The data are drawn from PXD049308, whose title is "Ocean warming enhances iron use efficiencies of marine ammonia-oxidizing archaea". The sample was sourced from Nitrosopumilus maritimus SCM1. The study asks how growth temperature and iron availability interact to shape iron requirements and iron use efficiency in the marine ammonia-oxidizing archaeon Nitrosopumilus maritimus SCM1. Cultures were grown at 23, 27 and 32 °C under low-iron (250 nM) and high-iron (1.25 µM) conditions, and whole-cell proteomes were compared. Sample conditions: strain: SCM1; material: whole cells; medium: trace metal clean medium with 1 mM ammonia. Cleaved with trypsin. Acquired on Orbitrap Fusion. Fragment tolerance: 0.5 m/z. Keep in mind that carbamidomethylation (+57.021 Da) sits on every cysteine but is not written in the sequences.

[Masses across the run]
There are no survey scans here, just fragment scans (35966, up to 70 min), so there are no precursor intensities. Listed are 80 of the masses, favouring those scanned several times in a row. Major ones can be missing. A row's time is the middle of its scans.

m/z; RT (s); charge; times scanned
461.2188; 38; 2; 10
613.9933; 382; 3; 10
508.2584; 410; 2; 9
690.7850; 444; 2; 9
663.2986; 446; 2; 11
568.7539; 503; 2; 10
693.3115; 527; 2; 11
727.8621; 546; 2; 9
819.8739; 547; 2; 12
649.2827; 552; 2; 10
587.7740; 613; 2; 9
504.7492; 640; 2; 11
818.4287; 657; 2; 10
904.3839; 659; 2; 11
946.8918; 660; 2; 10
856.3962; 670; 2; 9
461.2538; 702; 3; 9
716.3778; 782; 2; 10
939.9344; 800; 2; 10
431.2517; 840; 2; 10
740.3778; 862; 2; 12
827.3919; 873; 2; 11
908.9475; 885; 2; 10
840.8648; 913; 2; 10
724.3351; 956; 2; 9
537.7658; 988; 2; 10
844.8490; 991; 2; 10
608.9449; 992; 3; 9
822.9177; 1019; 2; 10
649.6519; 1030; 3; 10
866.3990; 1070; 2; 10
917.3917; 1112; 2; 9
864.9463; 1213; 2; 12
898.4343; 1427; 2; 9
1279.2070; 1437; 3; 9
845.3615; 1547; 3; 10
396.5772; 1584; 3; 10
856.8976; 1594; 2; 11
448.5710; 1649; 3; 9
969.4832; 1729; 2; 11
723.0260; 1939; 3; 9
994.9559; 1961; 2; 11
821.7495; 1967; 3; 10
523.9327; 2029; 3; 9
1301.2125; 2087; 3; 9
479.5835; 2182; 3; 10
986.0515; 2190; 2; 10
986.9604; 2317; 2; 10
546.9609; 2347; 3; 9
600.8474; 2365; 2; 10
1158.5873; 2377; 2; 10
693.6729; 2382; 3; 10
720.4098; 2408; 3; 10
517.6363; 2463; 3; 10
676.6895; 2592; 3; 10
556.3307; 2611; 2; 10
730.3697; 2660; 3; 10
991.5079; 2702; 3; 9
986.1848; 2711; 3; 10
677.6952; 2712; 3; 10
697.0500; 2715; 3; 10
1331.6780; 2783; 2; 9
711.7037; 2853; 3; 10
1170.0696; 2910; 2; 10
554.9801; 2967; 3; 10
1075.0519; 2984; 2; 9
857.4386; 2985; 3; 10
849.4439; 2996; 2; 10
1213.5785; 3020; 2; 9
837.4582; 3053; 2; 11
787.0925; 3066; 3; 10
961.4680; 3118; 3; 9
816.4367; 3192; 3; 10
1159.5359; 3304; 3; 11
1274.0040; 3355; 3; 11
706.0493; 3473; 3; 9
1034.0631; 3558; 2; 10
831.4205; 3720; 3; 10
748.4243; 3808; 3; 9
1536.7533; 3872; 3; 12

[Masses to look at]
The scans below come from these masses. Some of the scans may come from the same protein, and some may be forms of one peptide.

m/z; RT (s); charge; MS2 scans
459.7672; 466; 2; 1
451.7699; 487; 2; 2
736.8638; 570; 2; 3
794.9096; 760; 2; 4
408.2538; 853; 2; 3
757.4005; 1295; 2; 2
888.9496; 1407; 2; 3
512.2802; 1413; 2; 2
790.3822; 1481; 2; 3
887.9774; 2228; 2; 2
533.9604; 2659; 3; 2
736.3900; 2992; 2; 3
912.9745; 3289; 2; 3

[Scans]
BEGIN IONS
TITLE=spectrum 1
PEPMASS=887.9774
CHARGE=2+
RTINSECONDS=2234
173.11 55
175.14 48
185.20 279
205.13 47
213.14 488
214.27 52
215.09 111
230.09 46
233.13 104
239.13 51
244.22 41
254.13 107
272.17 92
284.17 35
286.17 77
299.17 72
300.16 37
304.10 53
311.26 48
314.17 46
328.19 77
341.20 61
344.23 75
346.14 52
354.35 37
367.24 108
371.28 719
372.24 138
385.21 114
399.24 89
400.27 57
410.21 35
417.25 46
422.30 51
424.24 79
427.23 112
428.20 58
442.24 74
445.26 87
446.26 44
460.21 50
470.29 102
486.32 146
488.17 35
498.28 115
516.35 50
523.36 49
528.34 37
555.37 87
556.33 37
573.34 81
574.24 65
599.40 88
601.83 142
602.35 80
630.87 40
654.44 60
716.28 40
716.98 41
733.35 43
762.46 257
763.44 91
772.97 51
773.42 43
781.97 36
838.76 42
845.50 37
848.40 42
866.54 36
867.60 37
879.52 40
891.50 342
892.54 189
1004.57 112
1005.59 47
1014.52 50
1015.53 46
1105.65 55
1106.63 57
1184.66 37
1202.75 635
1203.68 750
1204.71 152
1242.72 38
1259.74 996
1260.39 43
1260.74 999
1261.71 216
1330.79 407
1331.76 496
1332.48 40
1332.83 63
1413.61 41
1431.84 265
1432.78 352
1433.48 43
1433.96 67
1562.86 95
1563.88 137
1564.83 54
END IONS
Suggested sequence: VLMTAGPTIEYIDPVR (0.99)
What each peak is: {"y1": 175.14, "a2": 185.20, "b2": 213.14, "b3": 344.23, "y3-NH3": 354.35, "y3": 371.28, "y3 isotope": 372.24, "a4": 417.25, "b4-H2O": 427.23, "b4": 445.26, "y4": 486.32, "b5-H2O": 498.28, "b5": 516.35, "b6-H2O": 555.37, "b6": 573.34, "y5": 599.40, "y10++": 601.83, "y6": 762.46, "y6 isotope": 763.44, "y14++": 781.97, "b9-H2O": 866.54, "y7": 891.50, "y7 isotope": 892.54, "y8": 1004.57, "y8 isotope": 1005.59, "y9": 1105.65, "y10-H2O": 1184.66, "y10": 1202.75, "y11-NH3": 1242.72, "y11": 1259.74, "y12": 1330.79, "y13": 1431.84, "y14": 1562.86}

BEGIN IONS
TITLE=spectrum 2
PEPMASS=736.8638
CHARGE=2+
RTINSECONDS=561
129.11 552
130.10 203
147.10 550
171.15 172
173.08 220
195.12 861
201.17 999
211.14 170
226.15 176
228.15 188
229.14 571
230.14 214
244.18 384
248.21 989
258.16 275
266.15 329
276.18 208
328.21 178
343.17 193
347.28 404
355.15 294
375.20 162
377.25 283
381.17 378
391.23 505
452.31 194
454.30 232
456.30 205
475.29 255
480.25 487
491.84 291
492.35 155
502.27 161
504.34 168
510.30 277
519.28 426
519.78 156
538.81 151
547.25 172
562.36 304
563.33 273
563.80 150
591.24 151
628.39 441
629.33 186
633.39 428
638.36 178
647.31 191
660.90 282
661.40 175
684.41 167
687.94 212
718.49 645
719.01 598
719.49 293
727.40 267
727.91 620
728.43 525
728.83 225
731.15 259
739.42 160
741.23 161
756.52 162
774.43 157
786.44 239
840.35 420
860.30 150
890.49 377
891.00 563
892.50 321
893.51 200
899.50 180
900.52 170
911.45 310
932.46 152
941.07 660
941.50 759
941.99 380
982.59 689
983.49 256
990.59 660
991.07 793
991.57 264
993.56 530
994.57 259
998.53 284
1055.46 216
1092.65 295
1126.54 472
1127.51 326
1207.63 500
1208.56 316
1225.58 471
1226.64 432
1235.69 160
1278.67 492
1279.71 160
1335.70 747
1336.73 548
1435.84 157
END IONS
Suggested sequence: HGADVTCVASGAVTK (0.99)
What each peak is: {"y1-H2O": 129.11, "y1": 147.10, "b2": 195.12, "y2": 248.21, "b3": 266.15, "y3": 347.28, "b4": 381.17, "a5": 452.31, "y5": 475.29, "b5": 480.25, "y6": 562.36, "b12++": 563.80, "y7": 633.39, "prec-H2O++": 727.91, "b7": 741.23, "b8": 840.35, "y9": 892.50, "y9 isotope": 893.51, "b9": 911.45, "y10": 993.56, "y10 isotope": 994.57, "b10": 998.53, "b11": 1055.46, "y11": 1092.65, "b12": 1126.54, "b12 isotope": 1127.51, "y12": 1207.63, "y12 isotope": 1208.56, "b13": 1225.58, "b13 isotope": 1226.64, "y13": 1278.67, "y13 isotope": 1279.71, "y14": 1335.70, "y14 isotope": 1336.73}

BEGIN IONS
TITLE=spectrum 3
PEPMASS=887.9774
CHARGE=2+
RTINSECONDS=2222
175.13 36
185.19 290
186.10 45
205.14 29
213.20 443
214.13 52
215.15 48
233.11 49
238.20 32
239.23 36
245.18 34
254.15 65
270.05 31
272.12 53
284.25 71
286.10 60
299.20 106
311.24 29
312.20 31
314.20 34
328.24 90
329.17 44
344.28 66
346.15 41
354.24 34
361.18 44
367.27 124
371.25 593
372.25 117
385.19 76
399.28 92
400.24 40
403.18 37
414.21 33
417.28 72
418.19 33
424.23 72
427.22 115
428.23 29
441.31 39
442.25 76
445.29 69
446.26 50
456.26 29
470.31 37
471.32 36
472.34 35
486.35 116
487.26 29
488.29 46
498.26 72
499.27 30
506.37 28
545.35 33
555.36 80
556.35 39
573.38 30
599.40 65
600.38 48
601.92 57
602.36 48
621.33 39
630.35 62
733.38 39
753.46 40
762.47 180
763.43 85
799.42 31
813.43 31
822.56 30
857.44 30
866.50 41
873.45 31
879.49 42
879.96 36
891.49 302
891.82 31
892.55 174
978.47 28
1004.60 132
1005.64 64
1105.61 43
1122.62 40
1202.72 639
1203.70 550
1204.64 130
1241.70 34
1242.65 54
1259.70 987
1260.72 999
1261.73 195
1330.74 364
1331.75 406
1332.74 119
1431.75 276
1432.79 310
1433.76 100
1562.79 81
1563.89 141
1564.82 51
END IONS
The same precursor as scan 1 and at about the same time. Shared peaks include that scan's y8, y9, y10, y10++, y11, y12, y13 and y14.
Suggested sequence: VLMTAGPTIEYIDPVR (0.99)
What each peak is: {"y1": 175.13, "a2": 185.19, "b2": 213.20, "b3": 344.28, "y3-NH3": 354.24, "y3": 371.25, "y3 isotope": 372.25, "a4": 417.28, "b4-H2O": 427.22, "b4": 445.29, "y4": 486.35, "y4 isotope": 487.26, "a5": 488.29, "b5-H2O": 498.26, "b5-H2O isotope": 499.27, "a6": 545.35, "b6-H2O": 555.36, "b6": 573.38, "y5": 599.40, "y10++": 601.92, "y11++": 630.35, "b8-H2O": 753.46, "y6": 762.47, "y6 isotope": 763.43, "b9-H2O": 866.50, "y7-H2O": 873.45, "y7": 891.49, "y8": 1004.60, "y8 isotope": 1005.64, "y9": 1105.61, "y10": 1202.72, "y10 isotope": 1203.70, "y11-H2O": 1241.70, "y11-NH3": 1242.65, "y11": 1259.70, "y12": 1330.74, "y13": 1431.75, "y13 isotope": 1432.79, "y14": 1562.79}

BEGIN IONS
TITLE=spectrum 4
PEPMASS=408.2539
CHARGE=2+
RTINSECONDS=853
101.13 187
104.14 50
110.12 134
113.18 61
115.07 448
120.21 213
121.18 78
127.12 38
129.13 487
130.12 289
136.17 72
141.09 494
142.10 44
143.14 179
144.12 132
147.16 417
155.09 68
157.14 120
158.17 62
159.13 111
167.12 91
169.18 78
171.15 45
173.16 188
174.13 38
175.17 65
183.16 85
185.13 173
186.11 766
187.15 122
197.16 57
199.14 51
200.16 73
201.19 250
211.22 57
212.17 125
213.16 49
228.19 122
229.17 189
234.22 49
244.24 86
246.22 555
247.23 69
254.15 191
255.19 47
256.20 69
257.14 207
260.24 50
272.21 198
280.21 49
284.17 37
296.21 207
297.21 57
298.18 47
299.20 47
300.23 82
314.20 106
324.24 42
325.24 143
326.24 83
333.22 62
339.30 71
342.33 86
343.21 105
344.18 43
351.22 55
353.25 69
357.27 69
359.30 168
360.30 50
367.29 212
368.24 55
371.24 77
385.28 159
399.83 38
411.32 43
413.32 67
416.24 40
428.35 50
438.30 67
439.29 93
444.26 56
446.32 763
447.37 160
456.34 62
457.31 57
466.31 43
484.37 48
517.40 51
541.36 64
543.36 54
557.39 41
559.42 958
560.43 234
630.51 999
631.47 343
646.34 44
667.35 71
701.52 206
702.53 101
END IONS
Suggested sequence: GGAALSIVK (0.99)
What each peak is: {"b2": 115.07, "y1-H2O": 129.13, "y1": 147.16, "b3": 186.11, "y2-H2O": 228.19, "y2-NH3 or a4": 229.17, "y2": 246.22, "b4": 257.14, "y3": 359.30, "y3 isotope": 360.30, "y4-H2O": 428.35, "b6-H2O": 439.29, "y4": 446.32, "y4 isotope": 447.37, "y5-H2O": 541.36, "y5": 559.42, "y5 isotope": 560.43, "y6": 630.51, "y6 isotope": 631.47, "y7": 701.52, "y7 isotope": 702.53}

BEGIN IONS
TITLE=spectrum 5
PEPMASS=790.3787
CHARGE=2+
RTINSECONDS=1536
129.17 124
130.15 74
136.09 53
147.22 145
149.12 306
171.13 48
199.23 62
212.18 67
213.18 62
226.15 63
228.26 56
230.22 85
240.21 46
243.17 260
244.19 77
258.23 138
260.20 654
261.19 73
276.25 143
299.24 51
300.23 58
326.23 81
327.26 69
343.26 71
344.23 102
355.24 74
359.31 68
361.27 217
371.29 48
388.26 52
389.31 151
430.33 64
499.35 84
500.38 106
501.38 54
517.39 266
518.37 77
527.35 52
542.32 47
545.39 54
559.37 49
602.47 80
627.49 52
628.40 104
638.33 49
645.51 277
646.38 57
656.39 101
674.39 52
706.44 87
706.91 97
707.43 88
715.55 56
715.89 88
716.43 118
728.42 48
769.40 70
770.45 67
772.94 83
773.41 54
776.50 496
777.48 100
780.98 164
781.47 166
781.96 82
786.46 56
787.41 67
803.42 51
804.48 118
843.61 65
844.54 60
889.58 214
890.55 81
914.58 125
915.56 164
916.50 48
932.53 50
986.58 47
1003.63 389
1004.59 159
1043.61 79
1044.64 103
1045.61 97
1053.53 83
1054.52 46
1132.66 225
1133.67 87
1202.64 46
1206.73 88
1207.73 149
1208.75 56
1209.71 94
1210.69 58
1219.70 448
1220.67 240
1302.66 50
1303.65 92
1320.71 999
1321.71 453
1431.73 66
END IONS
Suggested sequence: MQTSENLMQQIEK (0.99)
What each peak is: {"y1-H2O": 129.17, "y1": 147.22, "b2-NH3": 243.17, "y2-H2O": 258.23, "b2": 260.20, "y2": 276.25, "b3-H2O": 343.26, "b3-NH3": 344.23, "b3": 361.27, "y3-H2O": 371.29, "y3": 389.31, "b4-H2O": 430.33, "y4-H2O": 499.35, "y4-NH3": 500.38, "y4": 517.39, "y4 isotope": 518.37, "b5-H2O": 559.37, "y5-H2O": 627.49, "y5-NH3": 628.40, "y5": 645.51, "y5 isotope": 646.38, "b6-NH3": 674.39, "y12-H2O++": 715.89, "y6": 776.50, "y6 isotope": 777.48, "prec-H2O++": 781.47, "b7-H2O": 786.46, "b7-NH3": 787.41, "b7": 804.48, "y7": 889.58, "y7 isotope": 890.55, "y8-NH3": 986.58, "y8": 1003.63, "y8 isotope": 1004.59, "y9": 1132.66, "y9 isotope": 1133.67, "y10-NH3": 1202.64, "y10": 1219.70, "y10 isotope": 1220.67, "y11-H2O": 1302.66, "y11": 1320.71, "y11 isotope": 1321.71, "y12-NH3": 1431.73}

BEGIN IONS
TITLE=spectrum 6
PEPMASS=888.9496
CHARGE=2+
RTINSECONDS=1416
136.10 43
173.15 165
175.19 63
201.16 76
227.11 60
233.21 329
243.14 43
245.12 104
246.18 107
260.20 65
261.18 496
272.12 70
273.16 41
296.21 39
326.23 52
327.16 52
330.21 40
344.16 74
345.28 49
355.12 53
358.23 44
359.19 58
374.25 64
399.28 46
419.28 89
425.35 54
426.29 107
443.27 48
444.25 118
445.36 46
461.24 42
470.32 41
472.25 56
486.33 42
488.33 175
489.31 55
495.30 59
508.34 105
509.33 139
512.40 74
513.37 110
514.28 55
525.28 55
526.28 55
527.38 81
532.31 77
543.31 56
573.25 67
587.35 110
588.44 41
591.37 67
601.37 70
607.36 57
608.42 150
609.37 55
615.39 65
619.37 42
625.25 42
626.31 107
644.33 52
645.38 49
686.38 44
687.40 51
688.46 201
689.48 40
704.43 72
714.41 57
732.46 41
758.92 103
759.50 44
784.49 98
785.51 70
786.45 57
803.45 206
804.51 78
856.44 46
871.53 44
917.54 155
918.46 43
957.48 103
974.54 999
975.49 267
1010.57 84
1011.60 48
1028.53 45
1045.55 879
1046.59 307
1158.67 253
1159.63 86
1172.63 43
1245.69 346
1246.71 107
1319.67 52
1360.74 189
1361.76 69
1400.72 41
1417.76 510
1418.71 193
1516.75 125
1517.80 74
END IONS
Suggested sequence: IFVGDSLAGNDTVNQAR (0.99)
What each peak is: {"y1": 175.19, "a2": 233.21, "b2-H2O": 243.14, "y2": 246.18, "b2": 261.18, "y3": 374.25, "b4-H2O": 399.28, "y4-H2O": 470.32, "y4": 488.33, "y4 isotope": 489.31, "b5": 532.31, "y5": 587.35, "y5 isotope": 588.44, "a6": 591.37, "b6-H2O": 601.37, "b6": 619.37, "y6": 688.46, "y6 isotope": 689.48, "a7": 704.43, "b7-H2O": 714.41, "b7": 732.46, "y15++": 758.92, "y7 or b8": 803.45, "y8": 917.54, "y8 isotope": 918.46, "b10-NH3 or y9-NH3": 957.48, "y9": 974.54, "y9 isotope": 975.49, "y10-NH3": 1028.53, "y10": 1045.55, "y10 isotope": 1046.59, "y11": 1158.67, "y11 isotope": 1159.63, "b12-H2O": 1172.63, "y12": 1245.69, "y12 isotope": 1246.71, "y13": 1360.74, "y13 isotope": 1361.76, "y14-NH3": 1400.72, "y14": 1417.76, "y14 isotope": 1418.71, "y15": 1516.75, "y15 isotope": 1517.80}

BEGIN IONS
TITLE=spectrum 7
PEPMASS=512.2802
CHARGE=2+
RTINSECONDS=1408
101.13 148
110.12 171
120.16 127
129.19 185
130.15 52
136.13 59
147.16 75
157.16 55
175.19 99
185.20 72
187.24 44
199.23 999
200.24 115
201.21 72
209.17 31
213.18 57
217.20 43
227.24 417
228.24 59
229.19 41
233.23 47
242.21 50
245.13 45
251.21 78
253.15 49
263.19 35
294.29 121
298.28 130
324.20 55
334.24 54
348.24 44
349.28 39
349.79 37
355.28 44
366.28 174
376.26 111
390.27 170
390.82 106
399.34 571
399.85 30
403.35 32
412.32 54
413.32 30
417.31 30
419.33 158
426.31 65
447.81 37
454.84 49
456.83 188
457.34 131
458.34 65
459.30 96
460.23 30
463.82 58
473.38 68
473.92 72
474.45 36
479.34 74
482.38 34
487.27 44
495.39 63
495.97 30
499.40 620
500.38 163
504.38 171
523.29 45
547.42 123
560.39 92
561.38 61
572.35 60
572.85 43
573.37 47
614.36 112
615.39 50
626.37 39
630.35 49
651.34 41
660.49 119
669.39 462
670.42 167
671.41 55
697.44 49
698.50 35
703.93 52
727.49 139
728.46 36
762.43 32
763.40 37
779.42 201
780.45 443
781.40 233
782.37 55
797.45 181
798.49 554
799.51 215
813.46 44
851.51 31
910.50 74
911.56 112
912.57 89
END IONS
Suggested sequence: LIQPDYFK (0.99)
What each peak is: {"immonium F": 120.16, "y1-H2O": 129.19, "immonium Y": 136.13, "y1": 147.16, "a2": 199.23, "b2-H2O": 209.17, "b2": 227.24, "y2": 294.29, "b3": 355.28, "y6++": 399.34, "y3": 457.34, "y4": 572.35, "y5-H2O": 651.34, "y5": 669.39, "y5 isotope": 670.42, "y6-H2O": 779.42, "y6-NH3": 780.45, "y6-NH3 isotope": 781.40, "y6": 797.45, "y7": 910.50}

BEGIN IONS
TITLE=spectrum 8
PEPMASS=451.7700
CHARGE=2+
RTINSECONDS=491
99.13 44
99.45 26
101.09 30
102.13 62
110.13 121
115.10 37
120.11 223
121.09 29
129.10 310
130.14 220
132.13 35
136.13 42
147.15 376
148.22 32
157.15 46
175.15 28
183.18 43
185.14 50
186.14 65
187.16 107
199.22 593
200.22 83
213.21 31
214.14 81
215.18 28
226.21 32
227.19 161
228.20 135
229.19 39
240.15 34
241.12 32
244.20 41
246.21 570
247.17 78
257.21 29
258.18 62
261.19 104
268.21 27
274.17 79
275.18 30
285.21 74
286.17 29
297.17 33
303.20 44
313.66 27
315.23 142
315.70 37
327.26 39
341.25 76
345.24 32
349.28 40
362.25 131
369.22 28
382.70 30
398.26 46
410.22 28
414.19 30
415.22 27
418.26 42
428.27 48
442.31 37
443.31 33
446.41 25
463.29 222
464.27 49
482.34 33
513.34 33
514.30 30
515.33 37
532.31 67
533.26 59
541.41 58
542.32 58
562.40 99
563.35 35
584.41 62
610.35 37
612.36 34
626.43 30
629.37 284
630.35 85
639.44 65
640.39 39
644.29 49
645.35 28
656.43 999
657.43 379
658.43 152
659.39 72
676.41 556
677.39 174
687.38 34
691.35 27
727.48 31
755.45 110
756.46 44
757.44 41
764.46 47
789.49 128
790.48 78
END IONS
Suggested sequence: IINVTTNK (0.99)
What each peak is: {"y1-H2O": 129.10, "y1": 147.15, "a2": 199.22, "b2": 227.19, "y2-NH3": 244.20, "y2": 261.19, "b3": 341.25, "y3-NH3": 345.24, "y3": 362.25, "y4": 463.29, "y4 isotope": 464.27, "b5": 541.41, "y5": 562.40, "y5 isotope": 563.35, "y6": 676.41, "y6 isotope": 677.39, "y7": 789.49, "y7 isotope": 790.48}

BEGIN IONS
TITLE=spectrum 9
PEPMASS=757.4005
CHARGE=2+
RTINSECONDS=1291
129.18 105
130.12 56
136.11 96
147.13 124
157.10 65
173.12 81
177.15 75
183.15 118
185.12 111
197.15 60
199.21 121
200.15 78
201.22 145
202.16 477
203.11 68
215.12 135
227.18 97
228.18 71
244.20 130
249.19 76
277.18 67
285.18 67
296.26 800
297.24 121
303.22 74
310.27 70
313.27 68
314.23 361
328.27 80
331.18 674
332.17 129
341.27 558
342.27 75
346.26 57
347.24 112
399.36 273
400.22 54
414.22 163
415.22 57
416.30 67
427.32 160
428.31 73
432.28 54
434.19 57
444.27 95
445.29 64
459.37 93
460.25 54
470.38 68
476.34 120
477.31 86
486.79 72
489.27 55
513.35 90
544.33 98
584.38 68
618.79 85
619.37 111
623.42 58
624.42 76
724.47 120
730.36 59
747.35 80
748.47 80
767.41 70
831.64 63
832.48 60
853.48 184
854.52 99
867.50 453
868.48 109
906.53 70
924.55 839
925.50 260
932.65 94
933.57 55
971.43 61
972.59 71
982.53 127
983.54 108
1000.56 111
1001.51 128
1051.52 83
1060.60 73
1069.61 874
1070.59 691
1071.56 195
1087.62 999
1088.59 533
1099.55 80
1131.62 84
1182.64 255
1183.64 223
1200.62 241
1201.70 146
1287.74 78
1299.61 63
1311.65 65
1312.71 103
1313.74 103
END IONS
Suggested sequence: VTLIYGPGNEEPPK (0.99)
What each peak is: {"y1-H2O": 129.18, "immonium Y": 136.11, "y1": 147.13, "a2": 173.12, "b2-H2O": 183.15, "b2": 201.22, "y2-NH3": 227.18, "y2": 244.20, "b3-H2O": 296.26, "b3": 314.23, "y3": 341.27, "a4": 399.36, "b4": 427.32, "y4": 470.38, "y10++": 544.33, "a6": 619.37, "y8": 867.50, "y8 isotope": 868.48, "y9-H2O": 906.53, "y9": 924.55, "y9 isotope": 925.50, "y10": 1087.62, "y10 isotope": 1088.59, "y11-H2O": 1182.64, "y11": 1200.62, "y11 isotope": 1201.70, "y12": 1313.74}

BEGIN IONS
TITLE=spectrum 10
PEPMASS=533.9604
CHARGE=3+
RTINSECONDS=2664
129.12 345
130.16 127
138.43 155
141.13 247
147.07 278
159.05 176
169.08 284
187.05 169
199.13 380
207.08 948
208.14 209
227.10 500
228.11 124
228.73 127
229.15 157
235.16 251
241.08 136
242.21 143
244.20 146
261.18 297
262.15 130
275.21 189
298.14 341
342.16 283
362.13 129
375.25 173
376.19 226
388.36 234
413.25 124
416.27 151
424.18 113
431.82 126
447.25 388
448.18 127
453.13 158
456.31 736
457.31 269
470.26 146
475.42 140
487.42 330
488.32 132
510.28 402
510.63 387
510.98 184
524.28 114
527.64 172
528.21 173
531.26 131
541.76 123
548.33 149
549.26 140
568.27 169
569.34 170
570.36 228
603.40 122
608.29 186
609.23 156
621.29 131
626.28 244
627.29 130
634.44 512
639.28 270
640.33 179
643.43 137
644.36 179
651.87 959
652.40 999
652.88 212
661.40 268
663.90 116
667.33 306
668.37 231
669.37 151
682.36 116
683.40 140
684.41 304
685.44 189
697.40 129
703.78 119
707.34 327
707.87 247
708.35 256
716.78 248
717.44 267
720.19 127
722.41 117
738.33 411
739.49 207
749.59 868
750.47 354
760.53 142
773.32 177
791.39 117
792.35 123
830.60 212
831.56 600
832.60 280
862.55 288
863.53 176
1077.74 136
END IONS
Suggested sequence: APEPEDVLDFVLKK (0.99)
What each peak is: {"y1-H2O": 129.12, "a2": 141.13, "y1": 147.07, "b2": 169.08, "y2": 275.21, "b3": 298.14, "y3": 388.36, "y7++": 431.82, "y4": 487.42, "y4 isotope": 488.32, "y13+++": 510.28, "b5": 524.28, "y10++": 603.40, "b6-H2O": 621.29, "y5": 634.44, "b6": 639.28, "y11++": 651.87, "b7": 738.33, "b7 isotope": 739.49, "y6": 749.59, "y6 isotope": 750.47, "y7": 862.55, "y7 isotope": 863.53}

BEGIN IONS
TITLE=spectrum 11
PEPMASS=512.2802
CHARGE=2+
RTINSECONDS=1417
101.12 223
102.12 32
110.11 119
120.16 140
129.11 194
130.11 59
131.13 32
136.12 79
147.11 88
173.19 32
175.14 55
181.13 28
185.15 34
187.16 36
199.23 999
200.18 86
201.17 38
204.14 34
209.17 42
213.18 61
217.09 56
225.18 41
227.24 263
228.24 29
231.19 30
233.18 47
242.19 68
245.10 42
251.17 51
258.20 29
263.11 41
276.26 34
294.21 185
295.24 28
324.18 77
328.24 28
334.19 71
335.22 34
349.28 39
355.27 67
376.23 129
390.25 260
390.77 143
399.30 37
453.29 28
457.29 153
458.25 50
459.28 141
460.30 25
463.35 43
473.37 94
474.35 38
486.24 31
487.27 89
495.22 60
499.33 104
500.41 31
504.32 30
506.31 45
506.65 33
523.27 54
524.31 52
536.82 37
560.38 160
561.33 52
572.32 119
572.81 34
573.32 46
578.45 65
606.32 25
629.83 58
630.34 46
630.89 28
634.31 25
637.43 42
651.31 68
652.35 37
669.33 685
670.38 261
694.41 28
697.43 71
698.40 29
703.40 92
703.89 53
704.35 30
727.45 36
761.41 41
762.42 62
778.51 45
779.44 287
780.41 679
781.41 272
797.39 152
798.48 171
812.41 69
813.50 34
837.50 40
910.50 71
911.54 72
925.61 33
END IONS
Same precursor as scan 7 and at about the same time. Shared peaks include that scan's b3, y1, y2, y3, y4, y5, y6 and y7.
Suggested sequence: LIQPDYFK (0.99)
What each peak is: {"immonium F": 120.16, "y1-H2O": 129.11, "immonium Y": 136.12, "y1": 147.11, "a2": 199.23, "b2-H2O": 209.17, "b2": 227.24, "y2": 294.21, "b3": 355.27, "y6-H2O++": 390.25, "y3": 457.29, "y3 isotope": 458.25, "y4": 572.32, "y5-H2O": 651.31, "y5": 669.33, "y5 isotope": 670.38, "y6-H2O": 779.44, "y6-NH3": 780.41, "y6-NH3 isotope": 781.41, "y6": 797.39, "y7": 910.50}

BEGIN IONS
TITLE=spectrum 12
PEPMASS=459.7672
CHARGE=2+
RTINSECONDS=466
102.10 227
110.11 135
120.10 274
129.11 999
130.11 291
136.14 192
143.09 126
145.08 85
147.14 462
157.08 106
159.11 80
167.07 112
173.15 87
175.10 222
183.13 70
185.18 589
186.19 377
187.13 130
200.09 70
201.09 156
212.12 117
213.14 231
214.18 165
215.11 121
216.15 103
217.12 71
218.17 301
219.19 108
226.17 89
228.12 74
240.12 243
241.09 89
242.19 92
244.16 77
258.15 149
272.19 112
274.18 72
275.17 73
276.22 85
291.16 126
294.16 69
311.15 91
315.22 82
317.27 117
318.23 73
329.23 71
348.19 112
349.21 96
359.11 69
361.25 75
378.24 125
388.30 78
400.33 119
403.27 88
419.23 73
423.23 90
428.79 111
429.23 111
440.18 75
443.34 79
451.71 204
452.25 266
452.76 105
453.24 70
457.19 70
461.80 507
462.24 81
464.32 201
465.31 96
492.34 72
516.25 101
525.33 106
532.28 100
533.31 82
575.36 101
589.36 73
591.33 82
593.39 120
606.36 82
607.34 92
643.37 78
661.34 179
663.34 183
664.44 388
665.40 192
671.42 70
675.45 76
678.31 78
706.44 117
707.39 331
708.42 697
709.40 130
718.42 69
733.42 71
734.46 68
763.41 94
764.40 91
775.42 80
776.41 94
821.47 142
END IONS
Suggested sequence: VITNLSSGK (0.60)
What each peak is: {"y1-H2O": 129.11, "y1": 147.14, "a2": 185.18, "b2": 213.14, "y3-NH3": 274.18, "y3": 291.16, "y4-NH3": 361.25, "y4": 378.24, "y7": 706.44}

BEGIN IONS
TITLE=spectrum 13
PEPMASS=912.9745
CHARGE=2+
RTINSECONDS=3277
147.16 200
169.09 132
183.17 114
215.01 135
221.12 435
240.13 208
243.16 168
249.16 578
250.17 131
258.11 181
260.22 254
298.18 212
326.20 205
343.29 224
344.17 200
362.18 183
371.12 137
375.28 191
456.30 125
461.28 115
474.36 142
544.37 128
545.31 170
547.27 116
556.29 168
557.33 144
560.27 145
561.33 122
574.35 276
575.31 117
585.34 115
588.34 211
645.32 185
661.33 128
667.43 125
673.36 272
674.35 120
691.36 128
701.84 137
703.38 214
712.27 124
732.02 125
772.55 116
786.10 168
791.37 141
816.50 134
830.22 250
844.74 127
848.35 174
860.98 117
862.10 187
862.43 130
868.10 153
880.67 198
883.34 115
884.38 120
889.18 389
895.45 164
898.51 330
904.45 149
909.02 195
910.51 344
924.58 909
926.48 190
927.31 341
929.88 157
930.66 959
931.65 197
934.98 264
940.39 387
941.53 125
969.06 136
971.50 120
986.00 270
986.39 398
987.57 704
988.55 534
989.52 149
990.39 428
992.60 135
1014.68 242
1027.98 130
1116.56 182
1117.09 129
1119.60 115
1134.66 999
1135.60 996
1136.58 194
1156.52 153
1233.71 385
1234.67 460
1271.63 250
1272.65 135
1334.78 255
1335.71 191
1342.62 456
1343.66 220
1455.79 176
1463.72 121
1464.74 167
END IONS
Suggested sequence: TFLETVFGNLDNVDIK (0.99)
What each peak is: {"y1": 147.16, "a2": 221.12, "b2": 249.16, "y2": 260.22, "b3": 362.18, "y3": 375.28, "y4-H2O": 456.30, "y4": 474.36, "b5-H2O": 574.35, "b5-H2O isotope": 575.31, "y5": 588.34, "b6-H2O": 673.36, "b6-H2O isotope": 674.35, "b6": 691.36, "y6": 703.38, "y7": 816.50, "b8": 895.45, "y8": 930.66, "y8 isotope": 931.65, "y9": 987.57, "y9 isotope": 988.55, "y10": 1134.66, "y11": 1233.71, "y12": 1334.78, "y12 isotope": 1335.71, "y13": 1463.72}

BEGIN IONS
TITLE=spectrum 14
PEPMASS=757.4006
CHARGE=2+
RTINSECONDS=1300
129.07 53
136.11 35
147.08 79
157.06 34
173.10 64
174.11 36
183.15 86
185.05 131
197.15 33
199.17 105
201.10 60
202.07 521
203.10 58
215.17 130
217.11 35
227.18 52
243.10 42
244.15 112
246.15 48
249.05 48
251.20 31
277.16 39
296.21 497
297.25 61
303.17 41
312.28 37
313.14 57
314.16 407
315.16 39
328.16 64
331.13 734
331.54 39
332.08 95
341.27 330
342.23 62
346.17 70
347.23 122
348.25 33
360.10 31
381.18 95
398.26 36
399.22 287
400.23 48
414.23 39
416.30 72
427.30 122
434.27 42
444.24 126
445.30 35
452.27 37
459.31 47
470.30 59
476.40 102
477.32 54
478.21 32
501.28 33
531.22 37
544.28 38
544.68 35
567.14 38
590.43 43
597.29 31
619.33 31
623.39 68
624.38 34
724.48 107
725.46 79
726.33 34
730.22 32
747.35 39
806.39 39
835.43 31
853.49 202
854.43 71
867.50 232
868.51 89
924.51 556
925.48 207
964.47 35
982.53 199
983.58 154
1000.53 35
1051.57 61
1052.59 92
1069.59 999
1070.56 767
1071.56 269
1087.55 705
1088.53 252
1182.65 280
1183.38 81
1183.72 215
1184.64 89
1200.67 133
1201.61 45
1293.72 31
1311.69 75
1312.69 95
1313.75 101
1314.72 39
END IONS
The same precursor as scan 9 and at about the same time. Recurring here: that scan's y3, y4, y8, y9, y10, y10++, y11 and y12.
Suggested sequence: VTLIYGPGNEEPPK (0.99)
What each peak is: {"y1-H2O": 129.07, "immonium Y": 136.11, "y1": 147.08, "a2": 173.10, "b2-H2O": 183.15, "b2": 201.10, "y2-NH3": 227.18, "y2": 244.15, "b3-H2O": 296.21, "b3": 314.16, "y3": 341.27, "b4": 427.30, "y8++": 434.27, "y4-H2O": 452.27, "y4": 470.30, "y10++": 544.28, "b5": 590.43, "a6": 619.33, "y8": 867.50, "y8 isotope": 868.51, "y9": 924.51, "y9 isotope": 925.48, "y10": 1087.55, "y10 isotope": 1088.53, "y11-H2O": 1182.65, "y11": 1200.67, "y11 isotope": 1201.61, "y12": 1313.75, "y12 isotope": 1314.72}

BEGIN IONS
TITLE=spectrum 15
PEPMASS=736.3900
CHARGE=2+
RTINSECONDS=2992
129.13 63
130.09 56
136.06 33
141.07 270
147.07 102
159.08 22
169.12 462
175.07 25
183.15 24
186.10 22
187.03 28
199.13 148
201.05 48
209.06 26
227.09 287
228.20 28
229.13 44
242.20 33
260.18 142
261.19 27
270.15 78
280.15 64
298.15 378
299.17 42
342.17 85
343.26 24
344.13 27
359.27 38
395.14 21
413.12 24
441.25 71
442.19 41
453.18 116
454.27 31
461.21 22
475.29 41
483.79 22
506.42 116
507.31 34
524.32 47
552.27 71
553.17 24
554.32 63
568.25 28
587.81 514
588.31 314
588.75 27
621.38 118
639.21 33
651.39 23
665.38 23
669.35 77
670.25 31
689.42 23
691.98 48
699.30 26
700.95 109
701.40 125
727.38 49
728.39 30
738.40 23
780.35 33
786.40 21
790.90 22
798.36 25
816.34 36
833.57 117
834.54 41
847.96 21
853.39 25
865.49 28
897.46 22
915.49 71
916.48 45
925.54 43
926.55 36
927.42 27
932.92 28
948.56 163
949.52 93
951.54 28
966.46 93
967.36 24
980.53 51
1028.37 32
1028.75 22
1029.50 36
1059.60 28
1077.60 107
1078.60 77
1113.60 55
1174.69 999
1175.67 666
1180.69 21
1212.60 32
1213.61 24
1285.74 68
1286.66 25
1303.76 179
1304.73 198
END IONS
Compared with scan 10, this peptide measures about 128.09 Da lighter. Recurring here: scan 10's b2, b3, b5, b6, b7 and y1. Moved by the same mass, divided by the ion's charge: scan 10's y3 to 260.18 (y2 here), y4 to 359.27 (y3 here), y5 to 506.42 (y4 here), y6 to 621.38 (y5 here), y11++ to 587.81 (y10++ here).
Suggested sequence: APEPEDVLDFVLK (0.99)
What each peak is: {"y1-H2O": 129.13, "a2": 141.07, "y1": 147.07, "b2": 169.12, "y2-H2O": 242.20, "y2": 260.18, "a3": 270.15, "b3-H2O": 280.15, "b3": 298.15, "y3-NH3": 342.17, "y3": 359.27, "b4": 395.14, "y4": 506.42, "y4 isotope": 507.31, "b5": 524.32, "y10++": 587.81, "y5": 621.38, "b6": 639.21, "y12++": 700.95, "b7": 738.40, "y7": 833.57, "y7 isotope": 834.54, "y8": 948.56, "y8 isotope": 949.52, "b9": 966.46, "b9 isotope": 967.36, "y9-H2O": 1059.60, "y9": 1077.60, "y9 isotope": 1078.60, "b10": 1113.60, "y10": 1174.69, "y10 isotope": 1175.67, "b11": 1212.60, "b11 isotope": 1213.61, "y11-H2O": 1285.74, "y11": 1303.76}

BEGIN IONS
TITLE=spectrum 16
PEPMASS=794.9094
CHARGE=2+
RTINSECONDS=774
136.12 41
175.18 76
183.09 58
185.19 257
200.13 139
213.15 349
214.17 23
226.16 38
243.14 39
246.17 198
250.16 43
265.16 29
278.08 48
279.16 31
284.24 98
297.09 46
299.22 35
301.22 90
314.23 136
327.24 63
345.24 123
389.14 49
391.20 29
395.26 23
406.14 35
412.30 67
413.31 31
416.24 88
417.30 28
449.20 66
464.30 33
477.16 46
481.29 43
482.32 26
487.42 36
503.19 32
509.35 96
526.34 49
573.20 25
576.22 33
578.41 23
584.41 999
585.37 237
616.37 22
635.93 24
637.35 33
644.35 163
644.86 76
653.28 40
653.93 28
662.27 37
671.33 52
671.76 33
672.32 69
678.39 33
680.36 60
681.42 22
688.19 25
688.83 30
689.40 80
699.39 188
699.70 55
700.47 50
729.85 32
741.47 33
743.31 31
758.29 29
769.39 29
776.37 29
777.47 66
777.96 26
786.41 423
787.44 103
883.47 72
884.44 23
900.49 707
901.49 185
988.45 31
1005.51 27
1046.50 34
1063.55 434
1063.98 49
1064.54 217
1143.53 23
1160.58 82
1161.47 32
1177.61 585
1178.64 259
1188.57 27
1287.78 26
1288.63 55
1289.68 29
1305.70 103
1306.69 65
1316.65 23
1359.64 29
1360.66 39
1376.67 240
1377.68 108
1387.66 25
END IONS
Suggested sequence: LVAQNYNSDPAAVAR (0.99)
What each peak is: {"immonium Y": 136.12, "y1": 175.18, "a2": 185.19, "b2": 213.15, "y2": 246.17, "b3": 284.24, "y3-H2O": 327.24, "y3": 345.24, "b4-NH3": 395.26, "b4": 412.30, "y4": 416.24, "y4 isotope": 417.30, "y5": 487.42, "b5-NH3": 509.35, "b5": 526.34, "y6": 584.41, "y6 isotope": 585.37, "y12-H2O++": 644.35, "y12++": 653.28, "b6-H2O": 671.33, "b6-NH3": 672.32, "y13++": 688.83, "b6": 689.40, "y7": 699.39, "y8-NH3": 769.39, "y8": 786.41, "y8 isotope": 787.44, "y9-NH3": 883.47, "y9-NH3 isotope": 884.44, "y9": 900.49, "y9 isotope": 901.49, "b9-NH3": 988.45, "b9": 1005.51, "y10-NH3": 1046.50, "y10": 1063.55, "y11-NH3": 1160.58, "y11-NH3 isotope": 1161.47, "y11": 1177.61, "y11 isotope": 1178.64, "y12-NH3": 1288.63, "y12-NH3 isotope": 1289.68, "y12": 1305.70, "y12 isotope": 1306.69, "y13-NH3": 1359.64, "y13": 1376.67, "y13 isotope": 1377.68}

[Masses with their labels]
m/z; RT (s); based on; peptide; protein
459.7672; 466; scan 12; VITNLSSGK (uncertain); coaBC, if the peptide is right
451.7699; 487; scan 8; IINVTTNK; coaBC
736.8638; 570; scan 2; HGADVTCVASGAVTK; coaBC
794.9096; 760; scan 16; LVAQNYNSDPAAVAR; ftsY
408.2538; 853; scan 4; GGAALSIVK; ftsY
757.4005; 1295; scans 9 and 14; VTLIYGPGNEEPPK; coaBC
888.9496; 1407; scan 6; IFVGDSLAGNDTVNQAR; ftsY
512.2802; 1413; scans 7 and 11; LIQPDYFK; coaBC
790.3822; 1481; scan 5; MQTSENLMQQIEK; ftsY
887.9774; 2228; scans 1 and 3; VLMTAGPTIEYIDPVR; coaBC
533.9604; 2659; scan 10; APEPEDVLDFVLKK; coaBC
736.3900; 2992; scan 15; APEPEDVLDFVLK; coaBC
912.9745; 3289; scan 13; TFLETVFGNLDNVDIK; ftsY

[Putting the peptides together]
- Scans 1, 2, 3, 7, 8, 9, 10, 11, 14 and 15: 7 peptides of Coenzyme A biosynthesis bifunctional protein CoaBC (coaBC, A9A2U0). These scans cover residues 51-73, 179-192, 204-219, 244-257 and 261-268 of its 414 residues. Scan 12 may belong here too.
- Scans 4, 5, 6, 13 and 16: 5 peptides of Signal recognition particle receptor FtsY (ftsY, A9A593). These scans cover residues 163-177, 199-211, 222-238, 260-268 and 293-308 of its 513 residues.